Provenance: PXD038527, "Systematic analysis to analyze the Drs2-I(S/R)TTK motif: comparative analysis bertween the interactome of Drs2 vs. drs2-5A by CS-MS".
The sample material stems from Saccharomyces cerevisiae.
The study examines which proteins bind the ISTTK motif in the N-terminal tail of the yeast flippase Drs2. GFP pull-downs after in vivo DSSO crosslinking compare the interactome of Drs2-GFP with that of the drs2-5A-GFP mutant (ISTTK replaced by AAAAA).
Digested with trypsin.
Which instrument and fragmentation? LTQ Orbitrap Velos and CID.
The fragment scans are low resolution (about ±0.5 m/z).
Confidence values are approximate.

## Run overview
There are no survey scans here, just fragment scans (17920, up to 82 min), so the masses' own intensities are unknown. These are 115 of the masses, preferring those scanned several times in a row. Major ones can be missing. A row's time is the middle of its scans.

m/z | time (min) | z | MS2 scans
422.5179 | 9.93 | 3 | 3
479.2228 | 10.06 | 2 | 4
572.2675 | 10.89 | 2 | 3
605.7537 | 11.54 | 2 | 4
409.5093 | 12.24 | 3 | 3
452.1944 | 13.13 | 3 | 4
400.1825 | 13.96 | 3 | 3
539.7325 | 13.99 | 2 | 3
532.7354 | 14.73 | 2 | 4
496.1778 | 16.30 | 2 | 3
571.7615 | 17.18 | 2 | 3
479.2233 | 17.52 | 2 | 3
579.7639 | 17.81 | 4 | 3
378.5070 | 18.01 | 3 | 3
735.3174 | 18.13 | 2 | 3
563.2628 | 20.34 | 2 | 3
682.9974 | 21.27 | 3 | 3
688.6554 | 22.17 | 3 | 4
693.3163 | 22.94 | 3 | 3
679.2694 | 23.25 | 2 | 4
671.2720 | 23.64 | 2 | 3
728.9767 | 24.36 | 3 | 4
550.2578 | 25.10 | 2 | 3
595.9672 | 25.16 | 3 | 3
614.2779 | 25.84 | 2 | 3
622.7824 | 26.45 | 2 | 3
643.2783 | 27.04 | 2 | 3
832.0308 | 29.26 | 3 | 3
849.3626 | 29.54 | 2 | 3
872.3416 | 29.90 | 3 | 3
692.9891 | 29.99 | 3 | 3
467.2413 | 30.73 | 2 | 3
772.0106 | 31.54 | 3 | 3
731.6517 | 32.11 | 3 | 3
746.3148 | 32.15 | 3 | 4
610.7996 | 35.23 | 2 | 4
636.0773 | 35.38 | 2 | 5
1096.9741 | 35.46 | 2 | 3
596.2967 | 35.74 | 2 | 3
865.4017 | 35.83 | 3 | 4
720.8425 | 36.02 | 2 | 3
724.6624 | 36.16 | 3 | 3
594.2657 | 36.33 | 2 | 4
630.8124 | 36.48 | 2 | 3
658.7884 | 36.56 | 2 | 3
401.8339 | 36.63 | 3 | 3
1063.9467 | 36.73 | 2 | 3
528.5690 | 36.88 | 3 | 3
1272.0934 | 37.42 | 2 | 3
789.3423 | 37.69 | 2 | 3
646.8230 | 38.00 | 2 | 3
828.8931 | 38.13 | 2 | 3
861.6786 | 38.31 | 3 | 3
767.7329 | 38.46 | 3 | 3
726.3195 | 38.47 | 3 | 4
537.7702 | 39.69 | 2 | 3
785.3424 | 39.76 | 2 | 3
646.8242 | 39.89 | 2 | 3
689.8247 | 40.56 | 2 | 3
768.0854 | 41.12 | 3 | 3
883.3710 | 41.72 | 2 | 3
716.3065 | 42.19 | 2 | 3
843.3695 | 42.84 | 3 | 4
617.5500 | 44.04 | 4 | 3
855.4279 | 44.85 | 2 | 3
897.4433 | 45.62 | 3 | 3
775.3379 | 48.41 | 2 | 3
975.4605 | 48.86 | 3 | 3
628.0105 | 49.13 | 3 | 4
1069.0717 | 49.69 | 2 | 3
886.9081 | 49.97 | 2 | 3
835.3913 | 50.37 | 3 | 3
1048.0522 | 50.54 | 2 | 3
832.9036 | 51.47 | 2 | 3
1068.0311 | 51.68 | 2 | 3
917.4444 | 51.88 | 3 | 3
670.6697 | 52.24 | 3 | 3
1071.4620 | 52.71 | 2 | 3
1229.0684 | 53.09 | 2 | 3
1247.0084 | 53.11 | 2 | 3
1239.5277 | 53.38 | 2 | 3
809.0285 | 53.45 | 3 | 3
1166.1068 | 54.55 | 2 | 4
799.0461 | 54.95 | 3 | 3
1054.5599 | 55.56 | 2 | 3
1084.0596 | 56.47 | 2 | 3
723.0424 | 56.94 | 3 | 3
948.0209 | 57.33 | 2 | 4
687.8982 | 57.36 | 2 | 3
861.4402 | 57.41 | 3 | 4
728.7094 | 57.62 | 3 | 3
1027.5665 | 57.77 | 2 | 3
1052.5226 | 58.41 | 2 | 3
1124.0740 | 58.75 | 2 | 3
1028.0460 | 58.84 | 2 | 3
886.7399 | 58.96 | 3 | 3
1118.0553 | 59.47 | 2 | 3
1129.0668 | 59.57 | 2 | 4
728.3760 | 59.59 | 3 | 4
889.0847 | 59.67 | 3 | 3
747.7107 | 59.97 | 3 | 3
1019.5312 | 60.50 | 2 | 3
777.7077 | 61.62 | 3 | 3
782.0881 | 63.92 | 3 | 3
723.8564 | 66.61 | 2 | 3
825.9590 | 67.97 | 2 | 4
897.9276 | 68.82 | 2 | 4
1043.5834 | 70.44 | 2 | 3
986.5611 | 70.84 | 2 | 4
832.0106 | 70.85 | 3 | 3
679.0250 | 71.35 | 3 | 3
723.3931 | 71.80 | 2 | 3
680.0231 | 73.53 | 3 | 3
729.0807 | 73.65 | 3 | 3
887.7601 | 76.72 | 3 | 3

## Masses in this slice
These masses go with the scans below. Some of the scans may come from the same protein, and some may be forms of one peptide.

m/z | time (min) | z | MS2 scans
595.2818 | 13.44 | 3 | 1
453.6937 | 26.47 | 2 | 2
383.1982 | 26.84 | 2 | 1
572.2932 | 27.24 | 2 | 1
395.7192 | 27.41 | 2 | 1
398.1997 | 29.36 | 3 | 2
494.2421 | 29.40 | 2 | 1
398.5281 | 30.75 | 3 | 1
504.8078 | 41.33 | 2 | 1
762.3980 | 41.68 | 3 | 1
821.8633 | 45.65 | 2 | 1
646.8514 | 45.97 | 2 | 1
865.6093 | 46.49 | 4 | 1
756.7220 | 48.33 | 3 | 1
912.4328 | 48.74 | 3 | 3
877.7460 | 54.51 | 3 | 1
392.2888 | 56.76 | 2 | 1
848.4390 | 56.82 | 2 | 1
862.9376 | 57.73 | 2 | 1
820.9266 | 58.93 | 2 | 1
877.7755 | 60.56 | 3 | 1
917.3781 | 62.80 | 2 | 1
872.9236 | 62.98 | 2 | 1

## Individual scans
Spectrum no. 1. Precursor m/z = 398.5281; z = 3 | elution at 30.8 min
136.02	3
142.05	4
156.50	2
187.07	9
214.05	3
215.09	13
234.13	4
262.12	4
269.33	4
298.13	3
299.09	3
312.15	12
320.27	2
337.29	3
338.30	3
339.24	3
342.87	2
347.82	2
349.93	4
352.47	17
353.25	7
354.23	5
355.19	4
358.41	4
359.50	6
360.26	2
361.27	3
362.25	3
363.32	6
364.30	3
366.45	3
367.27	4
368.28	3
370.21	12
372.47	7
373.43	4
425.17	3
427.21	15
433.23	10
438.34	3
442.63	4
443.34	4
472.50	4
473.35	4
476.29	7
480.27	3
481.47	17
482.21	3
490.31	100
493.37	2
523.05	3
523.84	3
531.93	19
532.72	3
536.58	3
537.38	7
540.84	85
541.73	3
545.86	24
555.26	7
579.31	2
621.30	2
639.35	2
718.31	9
Best hit: ITNFYQN[+0.9840]HR
P(correct): 98%
Fragment annotation: 490.31 -> y(7)++; 540.84 -> y(8)++; 531.93 -> y(8)-H2O++; 427.21 -> y(3); 215.09 -> b(2); 312.15 -> y(2); 433.23 -> y(6)++; 187.07 -> a(2); 718.31 -> y(5); 555.26 -> y(4); 476.29 -> b(4); 136.02 -> Y immonium; 639.35 -> b(5)

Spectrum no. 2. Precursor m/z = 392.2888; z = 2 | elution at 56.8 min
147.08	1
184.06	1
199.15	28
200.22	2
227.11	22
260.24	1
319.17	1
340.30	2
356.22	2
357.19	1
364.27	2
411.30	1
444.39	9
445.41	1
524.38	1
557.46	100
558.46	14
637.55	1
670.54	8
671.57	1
Best hit: LLLAILK
P(correct): 50%
Runners-up: LILAILK [50%]
I/L variants: identical fragment masses.
Fragment annotation for the leading candidate: 557.46 -> y(5); 199.15 -> a(2); 227.11 -> b(2); 558.46 -> y(5) M+1; 444.39 -> y(4); 670.54 -> y(6); 340.30 -> b(3); 671.57 -> y(6) M+1; 445.41 -> y(4) M+1; 260.24 -> y(2); 524.38 -> b(5); 411.30 -> b(4); 637.55 -> b(6)

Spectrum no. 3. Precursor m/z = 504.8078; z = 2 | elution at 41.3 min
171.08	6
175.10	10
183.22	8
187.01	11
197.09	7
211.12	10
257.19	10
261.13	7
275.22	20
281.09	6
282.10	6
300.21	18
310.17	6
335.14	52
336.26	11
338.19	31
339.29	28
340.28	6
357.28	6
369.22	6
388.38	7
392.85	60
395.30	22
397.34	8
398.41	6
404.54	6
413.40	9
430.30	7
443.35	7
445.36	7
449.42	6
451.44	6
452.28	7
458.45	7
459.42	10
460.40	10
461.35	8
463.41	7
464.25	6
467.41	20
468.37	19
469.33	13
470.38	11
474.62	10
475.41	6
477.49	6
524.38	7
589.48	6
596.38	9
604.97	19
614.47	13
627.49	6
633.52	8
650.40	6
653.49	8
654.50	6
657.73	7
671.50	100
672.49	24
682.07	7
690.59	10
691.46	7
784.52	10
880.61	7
Best hit: [-17.0265]-QILGEPIKK
P(correct): 99%
Fragment annotation: 671.50 -> y(6); 392.85 -> y(7)++; 338.19 -> b(3); 672.49 -> y(6) M+1; 395.30 -> b(4); 467.41 -> y(4)-H2O; 275.22 -> y(2); 614.47 -> y(5); 784.52 -> y(7); 257.19 -> y(2)-H2O; 596.38 -> y(5)-H2O; 653.49 -> y(6)-H2O; 524.38 -> b(5); 388.38 -> y(3); 880.61 -> y(8)-NH3; 197.09 -> a(2); 449.42 -> y(8)++; 310.17 -> a(3)

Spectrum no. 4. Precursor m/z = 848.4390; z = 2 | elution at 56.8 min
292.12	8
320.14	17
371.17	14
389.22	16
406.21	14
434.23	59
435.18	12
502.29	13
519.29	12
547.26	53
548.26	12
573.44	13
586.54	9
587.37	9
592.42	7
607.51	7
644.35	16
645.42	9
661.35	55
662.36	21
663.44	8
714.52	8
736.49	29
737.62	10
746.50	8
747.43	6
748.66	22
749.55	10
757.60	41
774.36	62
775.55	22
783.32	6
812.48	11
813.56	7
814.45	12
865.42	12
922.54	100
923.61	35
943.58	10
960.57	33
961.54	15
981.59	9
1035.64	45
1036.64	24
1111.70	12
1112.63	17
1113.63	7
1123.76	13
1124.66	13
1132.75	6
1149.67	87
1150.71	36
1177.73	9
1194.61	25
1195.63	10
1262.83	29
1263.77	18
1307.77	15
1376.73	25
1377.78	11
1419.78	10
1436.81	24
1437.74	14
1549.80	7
Best hit: [-17.0265]-QAHNLNLGEYALELK
P(correct): 99%
Fragment annotation: 922.54 -> y(8); 1149.67 -> y(10); 774.36 -> b(7); 434.23 -> b(4); 661.35 -> b(6); 547.26 -> b(5); 1035.64 -> y(9); 757.60 -> y(13)++; 1150.71 -> y(10) M+1; 923.61 -> y(8) M+1; 960.57 -> b(9); 1262.83 -> y(11); 736.49 -> y(6); 1194.61 -> b(11); 1376.73 -> y(12); 1036.64 -> y(9) M+1; 1436.81 -> b(13); 775.55 -> b(7) M+1; 662.36 -> b(6) M+1; 1263.77 -> y(11) M+1; 320.14 -> b(3); 389.22 -> y(3); 644.35 -> b(6)-NH3; 1307.77 -> b(12); 961.54 -> b(9) M+1; 1437.74 -> b(13) M+1; 406.21 -> a(4); 573.44 -> y(5); 1123.76 -> b(10); 502.29 -> y(4); 865.42 -> y(7); 814.45 -> b(8)-NH3; 519.29 -> a(5); 548.26 -> b(5) M+1; 435.18 -> b(4) M+1; 1377.78 -> y(12) M+1; 1195.63 -> b(11) M+1; 737.62 -> y(6) M+1; 1419.78 -> b(13)-NH3; 943.58 -> b(9)-NH3; 1177.73 -> b(11)-NH3; 292.12 -> a(3); 1549.80 -> b(14); 1132.75 -> y(10)-NH3

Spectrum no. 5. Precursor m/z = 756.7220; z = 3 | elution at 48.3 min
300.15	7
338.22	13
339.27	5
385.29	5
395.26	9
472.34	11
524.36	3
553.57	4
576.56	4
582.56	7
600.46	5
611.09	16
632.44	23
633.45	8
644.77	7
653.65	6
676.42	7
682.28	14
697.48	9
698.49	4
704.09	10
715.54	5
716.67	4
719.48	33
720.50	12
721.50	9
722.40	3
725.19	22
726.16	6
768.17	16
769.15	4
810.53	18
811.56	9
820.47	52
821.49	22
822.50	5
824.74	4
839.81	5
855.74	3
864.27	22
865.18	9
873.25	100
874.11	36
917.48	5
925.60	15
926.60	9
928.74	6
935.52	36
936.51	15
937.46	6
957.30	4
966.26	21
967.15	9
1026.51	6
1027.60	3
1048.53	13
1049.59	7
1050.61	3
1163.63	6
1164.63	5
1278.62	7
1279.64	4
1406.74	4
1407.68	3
Compared with scan 3, the neutral mass is about 1259.54 Da heavier. Shared peaks include that scan's b(3), b(4) and b(5).
Best hit: [-17.0265]-QILGEPIKKDDLDTSC[+57.0215]SPIR
P(correct): 99%
Fragment annotation: 873.25 -> y(15)++; 820.47 -> y(7); 935.52 -> y(8); 719.48 -> y(6); 632.44 -> y(5); 821.49 -> y(7) M+1; 725.19 -> b(13)++; 966.26 -> y(17)++; 611.09 -> b(11)++; 768.17 -> y(13)++; 936.51 -> y(8) M+1; 682.28 -> y(18)+++; 1048.53 -> y(9); 338.22 -> b(3); 720.50 -> y(6) M+1; 472.34 -> y(4); 704.09 -> y(12)++; 395.26 -> b(4); 633.45 -> y(5) M+1; 1278.62 -> y(11); 1049.59 -> y(9) M+1; 1163.63 -> y(10); 385.29 -> y(3); 917.48 -> y(8)-H2O; 1164.63 -> y(10) M+1; 1279.64 -> y(11) M+1; 553.57 -> b(10)++; 1406.74 -> y(12); 824.74 -> y(14)++; 1407.68 -> y(12) M+1; 524.36 -> b(5)

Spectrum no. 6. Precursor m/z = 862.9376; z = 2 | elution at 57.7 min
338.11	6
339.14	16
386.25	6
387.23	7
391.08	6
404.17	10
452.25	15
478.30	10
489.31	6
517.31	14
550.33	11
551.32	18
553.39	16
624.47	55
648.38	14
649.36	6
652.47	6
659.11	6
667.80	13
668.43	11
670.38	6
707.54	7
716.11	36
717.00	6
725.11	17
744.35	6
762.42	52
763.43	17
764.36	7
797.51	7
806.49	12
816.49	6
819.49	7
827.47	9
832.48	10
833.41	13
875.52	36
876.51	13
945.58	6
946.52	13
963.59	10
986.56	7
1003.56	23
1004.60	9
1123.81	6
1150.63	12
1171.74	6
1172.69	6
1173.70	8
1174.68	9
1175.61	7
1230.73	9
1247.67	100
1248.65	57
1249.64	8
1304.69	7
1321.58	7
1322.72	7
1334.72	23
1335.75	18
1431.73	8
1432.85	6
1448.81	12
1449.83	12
Best hit: IYNSPFQLNMLQEK
P(correct): 99%
Fragment annotation: 1247.67 -> y(10); 1248.65 -> y(10) M+1; 624.47 -> y(10)++; 762.42 -> y(6); 875.52 -> y(7); 716.11 -> y(12)-H2O++; 1003.56 -> y(8); 1334.72 -> y(11); 1335.75 -> y(11) M+1; 725.11 -> y(12)++; 763.43 -> y(6) M+1; 648.38 -> y(5); 517.31 -> y(4); 946.52 -> b(8)-NH3; 833.41 -> b(7)-NH3; 876.51 -> y(7) M+1; 667.80 -> y(11)++; 806.49 -> y(13)++; 1150.63 -> y(9); 1448.81 -> y(12); 963.59 -> b(8); 478.30 -> b(4); 832.48 -> b(7)-H2O; 404.17 -> y(3); 1230.73 -> y(10)-NH3; 1004.60 -> y(8) M+1; 1304.69 -> b(11)-NH3; 986.56 -> y(8)-NH3; 797.51 -> y(13)-H2O++; 1322.72 -> b(11) M+1; 387.23 -> y(3)-NH3; 1321.58 -> b(11); 744.35 -> y(6)-H2O; 649.36 -> y(5) M+1; 945.58 -> b(8)-H2O; 386.25 -> y(3)-H2O

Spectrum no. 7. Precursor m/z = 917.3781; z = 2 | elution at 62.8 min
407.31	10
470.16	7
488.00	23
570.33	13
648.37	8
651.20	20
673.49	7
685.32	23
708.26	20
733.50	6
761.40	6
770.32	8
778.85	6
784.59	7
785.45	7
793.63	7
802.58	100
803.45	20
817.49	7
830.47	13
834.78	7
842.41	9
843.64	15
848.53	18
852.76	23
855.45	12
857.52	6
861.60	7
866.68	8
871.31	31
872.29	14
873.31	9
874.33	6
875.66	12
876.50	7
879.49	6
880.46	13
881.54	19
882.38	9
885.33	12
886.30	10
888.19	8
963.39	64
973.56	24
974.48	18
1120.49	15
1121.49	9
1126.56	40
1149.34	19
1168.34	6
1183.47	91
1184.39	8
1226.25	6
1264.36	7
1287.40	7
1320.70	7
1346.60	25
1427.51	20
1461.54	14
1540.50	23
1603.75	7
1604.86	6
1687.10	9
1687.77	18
Best hit: [+42.0106]-SNEDYGYDYDYLFK
P(correct): 99%
Fragment annotation: 1183.47 -> y(9); 963.39 -> y(7); 1126.56 -> y(8); 871.31 -> b(7); 1346.60 -> y(10); 488.00 -> b(4); 685.32 -> y(5); 852.76 -> y(13)++; 1540.50 -> b(12); 708.26 -> b(6); 1427.51 -> b(11); 651.20 -> b(5); 1149.34 -> b(9); 1687.77 -> b(13); 848.53 -> y(6); 1461.54 -> y(11); 872.29 -> b(7) M+1; 570.33 -> y(4); 830.47 -> y(6)-H2O; 407.31 -> y(3); 1184.39 -> y(9) M+1; 470.16 -> b(4)-H2O; 1264.36 -> b(10)

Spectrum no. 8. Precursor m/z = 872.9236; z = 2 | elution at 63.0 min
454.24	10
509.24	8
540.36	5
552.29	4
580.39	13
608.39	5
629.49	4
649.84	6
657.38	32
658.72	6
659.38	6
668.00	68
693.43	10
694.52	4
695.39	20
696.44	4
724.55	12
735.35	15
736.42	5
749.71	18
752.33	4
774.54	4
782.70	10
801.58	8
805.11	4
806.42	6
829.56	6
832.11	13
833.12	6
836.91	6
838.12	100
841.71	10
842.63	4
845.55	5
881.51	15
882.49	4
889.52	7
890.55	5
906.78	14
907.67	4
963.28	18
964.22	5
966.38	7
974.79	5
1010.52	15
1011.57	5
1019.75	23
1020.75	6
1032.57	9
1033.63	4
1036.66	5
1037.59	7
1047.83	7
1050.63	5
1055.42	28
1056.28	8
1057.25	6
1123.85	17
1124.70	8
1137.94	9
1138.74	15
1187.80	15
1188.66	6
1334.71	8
Best hit: [-17.0265]-QWLPNLESVSSSTGEK
P(correct): 90%
Fragment annotation: 668.00 -> y(13)++; 695.39 -> y(7); 1123.85 -> y(11); 881.51 -> y(9); 735.35 -> b(6); 1010.52 -> y(10); 724.55 -> y(14)++; 1032.57 -> b(9)-H2O; 1124.70 -> y(11) M+1; 1334.71 -> y(13); 736.42 -> b(6) M+1; 1011.57 -> y(10) M+1; 608.39 -> y(6); 1050.63 -> b(9); 696.44 -> y(7) M+1; 882.49 -> y(9) M+1

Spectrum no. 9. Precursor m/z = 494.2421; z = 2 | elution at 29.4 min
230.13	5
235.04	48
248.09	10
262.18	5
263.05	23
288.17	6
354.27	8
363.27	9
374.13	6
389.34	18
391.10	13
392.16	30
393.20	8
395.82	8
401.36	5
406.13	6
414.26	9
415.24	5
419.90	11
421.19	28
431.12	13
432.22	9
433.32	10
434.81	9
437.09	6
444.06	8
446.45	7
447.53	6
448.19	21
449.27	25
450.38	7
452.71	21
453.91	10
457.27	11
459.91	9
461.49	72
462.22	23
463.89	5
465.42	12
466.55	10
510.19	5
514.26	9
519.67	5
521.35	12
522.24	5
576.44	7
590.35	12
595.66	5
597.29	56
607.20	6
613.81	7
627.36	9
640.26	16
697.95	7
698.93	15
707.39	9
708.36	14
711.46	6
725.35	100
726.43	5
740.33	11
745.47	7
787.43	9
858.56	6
Best hit: YVQSFDTK
P(correct): 99%
Fragment annotation: 725.35 -> y(6); 597.29 -> y(5); 235.04 -> a(2); 263.05 -> b(2); 391.10 -> b(3); 740.33 -> b(6); 248.09 -> y(2); 374.13 -> b(3)-NH3; 607.20 -> b(5)-H2O; 726.43 -> y(6) M+1; 510.19 -> y(4); 230.13 -> y(2)-H2O

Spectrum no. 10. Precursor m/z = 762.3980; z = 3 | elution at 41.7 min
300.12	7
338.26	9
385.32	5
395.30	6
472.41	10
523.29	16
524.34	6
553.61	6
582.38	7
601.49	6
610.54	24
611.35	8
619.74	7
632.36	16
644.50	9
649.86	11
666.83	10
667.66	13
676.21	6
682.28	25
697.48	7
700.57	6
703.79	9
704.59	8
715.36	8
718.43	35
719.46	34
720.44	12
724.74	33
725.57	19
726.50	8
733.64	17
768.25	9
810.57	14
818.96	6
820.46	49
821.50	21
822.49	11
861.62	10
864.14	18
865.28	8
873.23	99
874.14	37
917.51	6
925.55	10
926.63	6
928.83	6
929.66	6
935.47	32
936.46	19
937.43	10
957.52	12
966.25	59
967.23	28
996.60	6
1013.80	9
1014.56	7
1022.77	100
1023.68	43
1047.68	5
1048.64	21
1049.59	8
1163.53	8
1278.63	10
Relative to scan 5, this peptide measures about 17.03 Da heavier. Recurring here: that scan's y(9), y(10), y(11), y(12)++, y(13)++, y(15)++, y(17)++ and y(18)+++. Shifted by that mass, divided by the ion's charge: that scan's b(13)++ to 733.64.
Best hit: QILGEPIKKDDLDTSC[+57.0215]SPIR
P(correct): 99%
Fragment annotation: 1022.77 -> y(18)++; 873.23 -> y(15)++; 966.25 -> y(17)++; 820.46 -> y(7); 935.47 -> y(8); 682.28 -> y(18)+++; 610.54 -> b(11)-H2O++; 1048.64 -> y(9); 821.50 -> y(7) M+1; 936.46 -> y(8) M+1; 864.14 -> y(15)-H2O++; 733.64 -> b(13)++; 632.36 -> y(5); 523.29 -> b(5)-H2O or b(14)+++; 472.41 -> y(4); 1278.63 -> y(11); 861.62 -> b(8)-H2O; 666.83 -> b(18)+++ or b(12)-H2O++; 1013.80 -> y(18)-H2O++; 338.26 -> b(3)-NH3; 644.50 -> y(17)+++; 703.79 -> y(12)++; 768.25 -> y(13)++; 1163.53 -> y(10); 1049.59 -> y(9) M+1; 395.30 -> b(4)-NH3; 917.51 -> y(8)-H2O; 385.32 -> y(3)

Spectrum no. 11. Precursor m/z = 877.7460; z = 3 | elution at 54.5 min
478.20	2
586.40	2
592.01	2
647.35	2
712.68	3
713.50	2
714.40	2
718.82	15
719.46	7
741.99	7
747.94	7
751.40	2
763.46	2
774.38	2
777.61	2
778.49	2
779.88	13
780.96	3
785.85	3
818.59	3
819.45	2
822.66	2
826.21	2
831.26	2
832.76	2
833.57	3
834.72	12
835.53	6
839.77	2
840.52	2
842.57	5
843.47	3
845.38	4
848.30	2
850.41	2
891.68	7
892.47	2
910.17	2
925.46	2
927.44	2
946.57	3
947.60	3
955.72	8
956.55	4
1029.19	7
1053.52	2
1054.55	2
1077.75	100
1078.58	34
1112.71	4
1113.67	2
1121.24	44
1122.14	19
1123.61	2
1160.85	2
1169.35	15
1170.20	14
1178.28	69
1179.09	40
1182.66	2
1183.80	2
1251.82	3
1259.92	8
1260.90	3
Against scan 6, the neutral mass is about 906.36 Da heavier. Recurring here: scan 6's b(4). Moved by the same mass, divided by the ion's charge: scan 6's y(10)++ to 1077.75 (y(17)++ here), y(11)++ to 1121.24 (y(18)++ here), y(12)++ to 1178.28 (y(19)++ here), y(13)++ to 1259.92 (y(20)++ here).
Best hit: IYNSPFQLNMLQEKEC[+57.0215]ESLC[+57.0215]K
P(correct): 99%
Fragment annotation: 1077.75 -> y(17)++; 1178.28 -> y(19)++; 1121.24 -> y(18)++; 718.82 -> y(17)+++; 1169.35 -> y(19)-H2O++ or y(19)-NH3++; 779.88 -> y(19)-H2O+++; 834.72 -> y(13)++; 1259.92 -> y(20)++; 955.72 -> y(15)++; 1029.19 -> y(16)++; 891.68 -> y(14)++; 925.46 -> y(7); 478.20 -> b(4); 1182.66 -> y(9)

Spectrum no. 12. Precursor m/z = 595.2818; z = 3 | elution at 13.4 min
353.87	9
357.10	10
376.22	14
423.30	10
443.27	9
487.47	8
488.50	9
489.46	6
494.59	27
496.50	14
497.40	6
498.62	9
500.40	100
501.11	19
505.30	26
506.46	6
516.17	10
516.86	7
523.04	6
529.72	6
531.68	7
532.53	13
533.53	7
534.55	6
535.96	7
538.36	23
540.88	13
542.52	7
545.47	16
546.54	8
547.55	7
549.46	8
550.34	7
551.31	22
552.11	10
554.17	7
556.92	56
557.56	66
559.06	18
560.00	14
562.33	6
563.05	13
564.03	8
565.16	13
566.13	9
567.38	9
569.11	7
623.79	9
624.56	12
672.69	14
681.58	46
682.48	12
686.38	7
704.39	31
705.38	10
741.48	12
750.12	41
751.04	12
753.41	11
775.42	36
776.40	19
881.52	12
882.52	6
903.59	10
Best hit: DGIHDTNKQAQAENSR
P(correct): 99%
Fragment annotation: 500.40 -> y(13)+++; 556.92 -> y(15)+++; 681.58 -> y(12)++; 750.12 -> y(13)++; 775.42 -> y(7); 704.39 -> y(6); 505.30 -> y(4); 538.36 -> b(5); 776.40 -> y(7) M+1; 376.22 -> y(3); 540.88 -> b(10)++; 881.52 -> b(8); 753.41 -> b(7); 423.30 -> b(4); 705.38 -> y(6) M+1; 903.59 -> y(8); 623.79 -> y(11)++; 686.38 -> y(6)-H2O; 506.46 -> y(4) M+1; 882.52 -> b(8) M+1

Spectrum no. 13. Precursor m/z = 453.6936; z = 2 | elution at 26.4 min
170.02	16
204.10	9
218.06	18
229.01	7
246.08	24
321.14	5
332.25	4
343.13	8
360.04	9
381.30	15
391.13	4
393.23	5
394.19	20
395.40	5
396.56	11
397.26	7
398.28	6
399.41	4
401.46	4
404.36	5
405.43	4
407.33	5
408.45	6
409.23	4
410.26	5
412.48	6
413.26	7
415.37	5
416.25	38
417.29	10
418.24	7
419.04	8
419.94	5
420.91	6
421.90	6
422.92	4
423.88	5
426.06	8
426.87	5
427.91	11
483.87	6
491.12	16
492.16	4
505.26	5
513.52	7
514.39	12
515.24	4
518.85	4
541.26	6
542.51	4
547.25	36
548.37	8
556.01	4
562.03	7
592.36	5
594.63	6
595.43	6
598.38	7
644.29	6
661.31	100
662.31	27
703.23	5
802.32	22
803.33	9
Best hit: NMNMPDGK
P(correct): 99%
Fragment annotation: 661.31 -> y(6); 416.25 -> y(4); 547.25 -> y(5); 662.31 -> y(6) M+1; 246.08 -> b(2); 218.06 -> a(2); 491.12 -> b(4); 417.29 -> y(4) M+1; 360.04 -> b(3); 204.10 -> y(2); 548.37 -> y(5) M+1; 343.13 -> b(3)-NH3; 229.01 -> b(2)-NH3; 644.29 -> y(6)-NH3; 703.23 -> b(6); 492.16 -> b(4) M+1

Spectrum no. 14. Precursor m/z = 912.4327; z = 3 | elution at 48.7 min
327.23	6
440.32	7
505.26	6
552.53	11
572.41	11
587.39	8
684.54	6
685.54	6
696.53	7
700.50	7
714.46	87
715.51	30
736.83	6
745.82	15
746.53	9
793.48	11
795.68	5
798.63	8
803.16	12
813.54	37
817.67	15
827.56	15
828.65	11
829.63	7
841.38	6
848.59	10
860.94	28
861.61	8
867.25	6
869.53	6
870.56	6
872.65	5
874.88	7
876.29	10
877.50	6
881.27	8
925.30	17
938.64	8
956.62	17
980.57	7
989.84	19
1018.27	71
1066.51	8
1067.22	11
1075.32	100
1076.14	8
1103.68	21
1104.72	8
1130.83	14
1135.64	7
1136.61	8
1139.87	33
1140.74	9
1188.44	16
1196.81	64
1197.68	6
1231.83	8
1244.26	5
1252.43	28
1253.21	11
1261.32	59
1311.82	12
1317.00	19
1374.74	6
Best hit: LTENENGEQSC[+57.0215]ELQFEIPNDIKK
P(correct): 99%
Fragment annotation: 1075.32 -> y(18)++; 714.46 -> y(6); 1018.27 -> y(17)++; 1196.81 -> y(20)++; 1261.32 -> y(21)++; 1139.87 -> y(19)++; 715.51 -> y(6) M+1; 860.94 -> y(14)++; 1103.68 -> y(9); 989.84 -> y(16)++; 925.30 -> y(15)++; 956.62 -> y(8); 827.56 -> y(7); 817.67 -> y(13)++; 1130.83 -> y(19)-H2O++; 1311.82 -> y(22)++; 552.53 -> y(9)++; 938.64 -> y(8)-H2O; 1231.83 -> y(10); 1104.72 -> y(9) M+1; 587.39 -> b(5); 874.88 -> y(22)+++; 980.57 -> y(16)-H2O++; 440.32 -> b(4)-H2O; 841.38 -> y(21)+++

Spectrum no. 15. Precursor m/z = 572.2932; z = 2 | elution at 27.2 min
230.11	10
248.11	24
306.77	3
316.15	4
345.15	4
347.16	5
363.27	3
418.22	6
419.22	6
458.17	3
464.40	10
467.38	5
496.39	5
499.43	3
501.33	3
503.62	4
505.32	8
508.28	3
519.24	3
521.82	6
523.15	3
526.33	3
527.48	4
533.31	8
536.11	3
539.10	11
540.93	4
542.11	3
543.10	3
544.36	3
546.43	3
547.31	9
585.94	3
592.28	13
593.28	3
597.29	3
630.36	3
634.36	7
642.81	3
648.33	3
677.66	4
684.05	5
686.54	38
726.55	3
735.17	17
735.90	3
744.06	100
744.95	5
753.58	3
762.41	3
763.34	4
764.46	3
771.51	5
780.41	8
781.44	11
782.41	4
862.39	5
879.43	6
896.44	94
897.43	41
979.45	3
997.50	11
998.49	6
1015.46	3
Relative to scan 9, the neutral mass is about 156.10 Da heavier. The peaks in common include that scan's y(2) and y(5). Moved by the same mass: scan 9's b(2) to 419.22 (b(3) here), b(3) to 547.31 (b(4) here), b(6) to 896.44 (b(7) here).
Best hit: RYVQSFDTK
P(correct): 99%
Fragment annotation: 896.44 -> b(7); 897.43 -> b(7) M+1; 248.11 -> y(2); 781.44 -> b(6); 997.50 -> b(8); 230.11 -> y(2)-H2O; 547.31 -> b(4); 634.36 -> b(5); 879.43 -> b(7)-NH3; 419.22 -> b(3); 998.49 -> b(8) M+1; 782.41 -> b(6) M+1; 763.34 -> b(6)-H2O; 345.15 -> y(3)-H2O; 597.29 -> y(5); 979.45 -> b(8)-H2O

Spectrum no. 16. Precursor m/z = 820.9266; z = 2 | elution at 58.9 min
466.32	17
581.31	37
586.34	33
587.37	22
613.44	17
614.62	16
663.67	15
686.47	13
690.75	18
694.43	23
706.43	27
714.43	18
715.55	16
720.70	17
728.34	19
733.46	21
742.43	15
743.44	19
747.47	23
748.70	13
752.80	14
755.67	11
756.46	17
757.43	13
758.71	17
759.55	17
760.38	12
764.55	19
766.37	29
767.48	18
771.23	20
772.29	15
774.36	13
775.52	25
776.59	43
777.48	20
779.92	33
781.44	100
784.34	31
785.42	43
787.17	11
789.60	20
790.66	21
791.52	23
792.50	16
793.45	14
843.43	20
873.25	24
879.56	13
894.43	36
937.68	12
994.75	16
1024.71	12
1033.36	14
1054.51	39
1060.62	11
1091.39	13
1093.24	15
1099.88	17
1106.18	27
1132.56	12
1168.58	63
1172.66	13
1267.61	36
Best hit: FLIVNC[+57.0215]ISIDQYR
P(correct): 99%
Fragment annotation: 781.44 -> y(6); 1168.58 -> y(9); 1054.51 -> y(8); 581.31 -> y(4); 1267.61 -> y(10); 894.43 -> y(7); 694.43 -> y(5); 747.47 -> b(6) or y(12)++; 587.37 -> b(5); 843.43 -> b(7)-NH3; 466.32 -> y(3); 1060.62 -> b(9)

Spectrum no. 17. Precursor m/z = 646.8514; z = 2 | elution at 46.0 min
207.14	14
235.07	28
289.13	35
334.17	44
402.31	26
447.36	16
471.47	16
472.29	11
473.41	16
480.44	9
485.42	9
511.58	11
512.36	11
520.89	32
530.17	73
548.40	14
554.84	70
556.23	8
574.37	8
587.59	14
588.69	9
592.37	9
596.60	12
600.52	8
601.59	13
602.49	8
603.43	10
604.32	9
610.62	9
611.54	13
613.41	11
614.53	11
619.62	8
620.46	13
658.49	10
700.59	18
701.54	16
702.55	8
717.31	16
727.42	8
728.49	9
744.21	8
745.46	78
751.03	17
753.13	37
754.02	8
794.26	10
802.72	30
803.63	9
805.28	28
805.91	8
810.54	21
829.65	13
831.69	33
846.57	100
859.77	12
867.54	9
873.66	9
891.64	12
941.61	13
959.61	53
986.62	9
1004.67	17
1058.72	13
Best hit: SFVLTTNGAIGGR
P(correct): 99%
Fragment annotation: 846.57 -> y(9); 745.46 -> y(8); 530.17 -> y(6) or y(11)++; 959.61 -> y(10); 334.17 -> b(3); 289.13 -> y(3); 235.07 -> b(2); 402.31 -> y(4); 1004.67 -> b(10); 447.36 -> b(4); 473.41 -> y(5); 207.14 -> a(2); 548.40 -> b(5); 941.61 -> y(10)-H2O; 1058.72 -> y(11); 891.64 -> b(9); 603.43 -> y(12)++; 480.44 -> y(10)++; 986.62 -> b(10)-H2O; 727.42 -> y(8)-H2O

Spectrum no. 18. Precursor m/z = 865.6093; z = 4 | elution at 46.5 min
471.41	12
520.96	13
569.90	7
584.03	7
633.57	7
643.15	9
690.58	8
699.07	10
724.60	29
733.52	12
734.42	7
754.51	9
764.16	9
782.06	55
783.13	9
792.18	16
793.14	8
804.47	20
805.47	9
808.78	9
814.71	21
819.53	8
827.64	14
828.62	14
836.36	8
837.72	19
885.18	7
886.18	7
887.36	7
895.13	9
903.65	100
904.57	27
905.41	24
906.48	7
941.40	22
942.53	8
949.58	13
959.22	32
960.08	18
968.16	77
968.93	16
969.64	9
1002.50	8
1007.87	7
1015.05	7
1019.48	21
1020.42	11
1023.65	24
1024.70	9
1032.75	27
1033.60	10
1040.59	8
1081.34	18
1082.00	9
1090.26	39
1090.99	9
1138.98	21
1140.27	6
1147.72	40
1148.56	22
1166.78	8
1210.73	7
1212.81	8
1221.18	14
Best hit: AM[+15.9949]GDHTYLNFDDEENEDYEDVHAENTTLR
P(correct): 98%
Fragment annotation: 903.65 -> y(15)++; 968.16 -> y(16)++; 782.06 -> y(13)++; 1147.72 -> y(19)++; 1090.26 -> y(18)++; 724.60 -> y(12)++; 1032.75 -> y(17)++; 814.71 -> y(20)+++; 1019.48 -> b(9); 804.47 -> y(7); 1221.18 -> y(20)++; 949.58 -> b(16)++; 520.96 -> y(9)++; 733.52 -> y(6); 471.41 -> y(8)++; 1020.42 -> b(9) M+1; 699.07 -> b(12)++; 805.47 -> y(7) M+1; 1040.59 -> y(9); 1210.73 -> b(20)++; 734.42 -> y(6) M+1

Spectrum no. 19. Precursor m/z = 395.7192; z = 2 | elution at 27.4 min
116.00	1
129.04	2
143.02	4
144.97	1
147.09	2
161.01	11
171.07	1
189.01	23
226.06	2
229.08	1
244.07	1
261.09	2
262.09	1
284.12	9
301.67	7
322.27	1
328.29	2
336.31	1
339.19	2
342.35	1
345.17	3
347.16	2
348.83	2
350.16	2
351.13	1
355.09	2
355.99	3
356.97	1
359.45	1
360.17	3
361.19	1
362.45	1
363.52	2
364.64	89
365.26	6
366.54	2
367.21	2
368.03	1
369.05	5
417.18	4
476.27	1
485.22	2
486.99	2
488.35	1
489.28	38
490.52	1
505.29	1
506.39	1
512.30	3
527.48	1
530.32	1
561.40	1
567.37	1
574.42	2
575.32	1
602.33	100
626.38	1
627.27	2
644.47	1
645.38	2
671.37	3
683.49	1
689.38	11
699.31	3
Best hit: TSIDLNK
P(correct): 99%
Fragment annotation: 602.33 -> y(5); 489.28 -> y(4); 189.01 -> b(2); 161.01 -> a(2); 689.38 -> y(6); 284.12 -> b(3)-H2O; 301.67 -> y(5)++; 417.18 -> b(4); 671.37 -> y(6)-H2O; 345.17 -> y(6)++; 512.30 -> b(5)-H2O; 261.09 -> y(2)

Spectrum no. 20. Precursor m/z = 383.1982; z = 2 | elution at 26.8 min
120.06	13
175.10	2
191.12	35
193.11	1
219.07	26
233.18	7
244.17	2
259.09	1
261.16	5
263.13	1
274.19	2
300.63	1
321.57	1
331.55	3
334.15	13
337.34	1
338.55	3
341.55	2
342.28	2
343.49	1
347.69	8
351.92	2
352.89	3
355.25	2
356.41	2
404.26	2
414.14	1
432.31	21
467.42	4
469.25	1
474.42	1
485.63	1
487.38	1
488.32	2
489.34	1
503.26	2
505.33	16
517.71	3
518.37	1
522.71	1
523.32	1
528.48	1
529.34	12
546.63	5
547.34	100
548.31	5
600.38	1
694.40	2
Best hit: AFDGTVR
P(correct): 99%
Fragment annotation: 547.34 -> y(5); 191.12 -> a(2); 219.07 -> b(2); 432.31 -> y(4); 334.15 -> b(3); 120.06 -> F immonium; 529.34 -> y(5)-H2O; 347.69 -> y(6)++; 548.31 -> y(5) M+1; 274.19 -> y(2); 694.40 -> y(6)

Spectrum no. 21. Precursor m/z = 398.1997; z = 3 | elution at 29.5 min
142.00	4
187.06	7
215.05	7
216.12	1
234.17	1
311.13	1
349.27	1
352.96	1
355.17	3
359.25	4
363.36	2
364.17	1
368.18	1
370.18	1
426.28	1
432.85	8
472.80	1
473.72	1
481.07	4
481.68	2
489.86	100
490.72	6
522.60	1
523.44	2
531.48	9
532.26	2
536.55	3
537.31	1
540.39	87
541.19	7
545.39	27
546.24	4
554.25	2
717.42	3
Relative to scan 1, the neutral mass is about 0.99 Da lighter. The peaks in common include scan 1's b(2), y(7)++ and y(8)++.
Best hit: ITNFYQNHR
P(correct): 99%
Fragment annotation: 489.86 -> y(7)++; 540.39 -> y(8)++; 531.48 -> y(8)-H2O++; 215.05 -> b(2); 187.06 -> a(2); 359.25 -> y(5)++; 717.42 -> y(5); 554.25 -> y(4)

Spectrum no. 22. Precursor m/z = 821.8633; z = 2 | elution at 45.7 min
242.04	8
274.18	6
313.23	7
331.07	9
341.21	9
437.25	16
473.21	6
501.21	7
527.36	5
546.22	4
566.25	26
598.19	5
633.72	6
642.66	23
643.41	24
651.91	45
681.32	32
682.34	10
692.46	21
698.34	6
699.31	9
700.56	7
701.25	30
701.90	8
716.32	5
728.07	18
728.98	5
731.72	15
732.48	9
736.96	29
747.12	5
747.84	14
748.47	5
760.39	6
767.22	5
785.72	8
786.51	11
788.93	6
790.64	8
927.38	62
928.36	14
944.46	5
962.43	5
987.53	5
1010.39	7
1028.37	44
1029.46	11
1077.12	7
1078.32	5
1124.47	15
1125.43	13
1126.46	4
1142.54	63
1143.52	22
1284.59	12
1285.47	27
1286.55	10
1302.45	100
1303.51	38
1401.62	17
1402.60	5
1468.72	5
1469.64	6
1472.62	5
Best hit: GIAVC[+57.0215]NTDMDEYVR
P(correct): 99%
Fragment annotation: 1302.45 -> y(10); 1142.54 -> y(9); 927.38 -> y(7); 651.91 -> y(10)++; 1028.37 -> y(8); 1303.51 -> y(10) M+1; 681.32 -> y(5); 701.25 -> y(11)++; 736.96 -> y(12)++; 1285.47 -> y(10)-NH3; 566.25 -> y(4); 1143.52 -> y(9) M+1; 692.46 -> y(11)-H2O++; 1401.62 -> y(11); 437.25 -> y(3); 1124.47 -> y(9)-H2O; 928.36 -> y(7) M+1; 1284.59 -> y(10)-H2O; 1029.46 -> y(8) M+1; 682.34 -> y(5) M+1; 1286.55 -> y(10)-NH3 M+1; 341.21 -> b(4); 699.31 -> b(7)-NH3; 242.04 -> b(3); 501.21 -> b(5); 1010.39 -> y(8)-H2O; 313.23 -> a(4); 274.18 -> y(2); 473.21 -> a(5); 698.34 -> b(7)-H2O; 1469.64 -> b(13) M+1; 1468.72 -> b(13); 962.43 -> b(9); 944.46 -> b(9)-H2O; 716.32 -> b(7); 1402.60 -> y(11) M+1; 1472.62 -> y(12); 598.19 -> b(6)-NH3

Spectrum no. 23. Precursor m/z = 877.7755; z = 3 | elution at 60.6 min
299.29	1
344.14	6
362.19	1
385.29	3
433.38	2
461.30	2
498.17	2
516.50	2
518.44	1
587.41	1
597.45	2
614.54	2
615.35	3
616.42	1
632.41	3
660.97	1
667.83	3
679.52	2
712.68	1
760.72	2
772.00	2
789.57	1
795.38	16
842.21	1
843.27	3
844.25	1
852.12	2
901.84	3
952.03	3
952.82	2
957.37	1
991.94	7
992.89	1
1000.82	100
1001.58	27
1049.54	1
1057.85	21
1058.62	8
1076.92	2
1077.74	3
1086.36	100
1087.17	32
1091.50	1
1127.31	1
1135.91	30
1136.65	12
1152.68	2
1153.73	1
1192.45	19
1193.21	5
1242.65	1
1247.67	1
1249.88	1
Best hit: LNAIASFFGC[+57.0215]SLEQVKSFDGDVVK
P(correct): 90%
Fragment annotation: 1086.36 -> b(20)++; 1000.82 -> b(18)++; 1057.85 -> b(19)++; 1077.74 -> b(20)-H2O++; 615.35 -> y(6)-NH3; 616.42 -> y(6)-NH3 M+1

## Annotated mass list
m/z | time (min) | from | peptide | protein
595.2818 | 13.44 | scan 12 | DGIHDTNKQAQAENSR | SSO1
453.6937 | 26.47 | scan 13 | NMNMPDGK | TRS130
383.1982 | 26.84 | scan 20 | AFDGTVR | TRS130
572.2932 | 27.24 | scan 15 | RYVQSFDTK | CDC50
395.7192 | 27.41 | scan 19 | TSIDLNK | TRS130
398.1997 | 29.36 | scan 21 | ITNFYQNHR | CDC50
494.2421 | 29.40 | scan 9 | YVQSFDTK | CDC50
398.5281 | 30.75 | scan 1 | ITNFYQN[+0.9840]HR | CDC50
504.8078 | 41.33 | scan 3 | [-17.0265]-QILGEPIKK | CDC50
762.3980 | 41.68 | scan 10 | QILGEPIKKDDLDTSC[+57.0215]SPIR | CDC50
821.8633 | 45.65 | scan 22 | GIAVC[+57.0215]NTDMDEYVR | TRS130
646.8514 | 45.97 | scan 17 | SFVLTTNGAIGGR | CDC50
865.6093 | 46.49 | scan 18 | AM[+15.9949]GDHTYLNFDDEENEDYEDVHAENTTLR | CDC50
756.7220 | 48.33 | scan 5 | [-17.0265]-QILGEPIKKDDLDTSC[+57.0215]SPIR | CDC50
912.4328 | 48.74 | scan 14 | LTENENGEQSC[+57.0215]ELQFEIPNDIKK | CDC50
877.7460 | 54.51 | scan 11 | IYNSPFQLNMLQEKEC[+57.0215]ESLC[+57.0215]K | EMP70
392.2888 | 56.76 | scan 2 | LLLAILK (I or L uncertain) | ACC1 (or a close relative)
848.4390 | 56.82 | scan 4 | [-17.0265]-QAHNLNLGEYALELK | TRS130
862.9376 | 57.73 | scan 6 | IYNSPFQLNMLQEK | EMP70
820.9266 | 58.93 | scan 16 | FLIVNC[+57.0215]ISIDQYR | TRS130
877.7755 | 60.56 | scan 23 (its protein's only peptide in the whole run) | LNAIASFFGC[+57.0215]SLEQVKSFDGDVVK | MLP1 (rests on one peptide)
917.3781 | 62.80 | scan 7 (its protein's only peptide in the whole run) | [+42.0106]-SNEDYGYDYDYLFK | YPT32 (rests on one peptide)
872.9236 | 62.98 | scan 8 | [-17.0265]-QWLPNLESVSSSTGEK | TRS130

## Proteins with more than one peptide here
- Scans 1, 3, 5, 9, 10, 14, 15, 17, 18 and 21: 8 peptides of Phospholipid-transporting ATPase accessory subunit CDC50 (CDC50, P25656). These scans cover residues 113-135, 143-180, 316-328 and 360-388 of its 391 residues.
- Scans 4, 8, 13, 16, 19, 20 and 22: 7 peptides of Trafficking protein particle complex II-specific subunit 130 (TRS130, Q03660). These scans cover residues 41-47, 76-88, 97-112, 241-248, 663-677, 919-925 and 953-966 of its 1102 residues.
- Scans 6 and 11: 2 peptides of Transmembrane 9 superfamily member 1 (EMP70, P32802). These scans cover residues 104-124 of its 667 residues.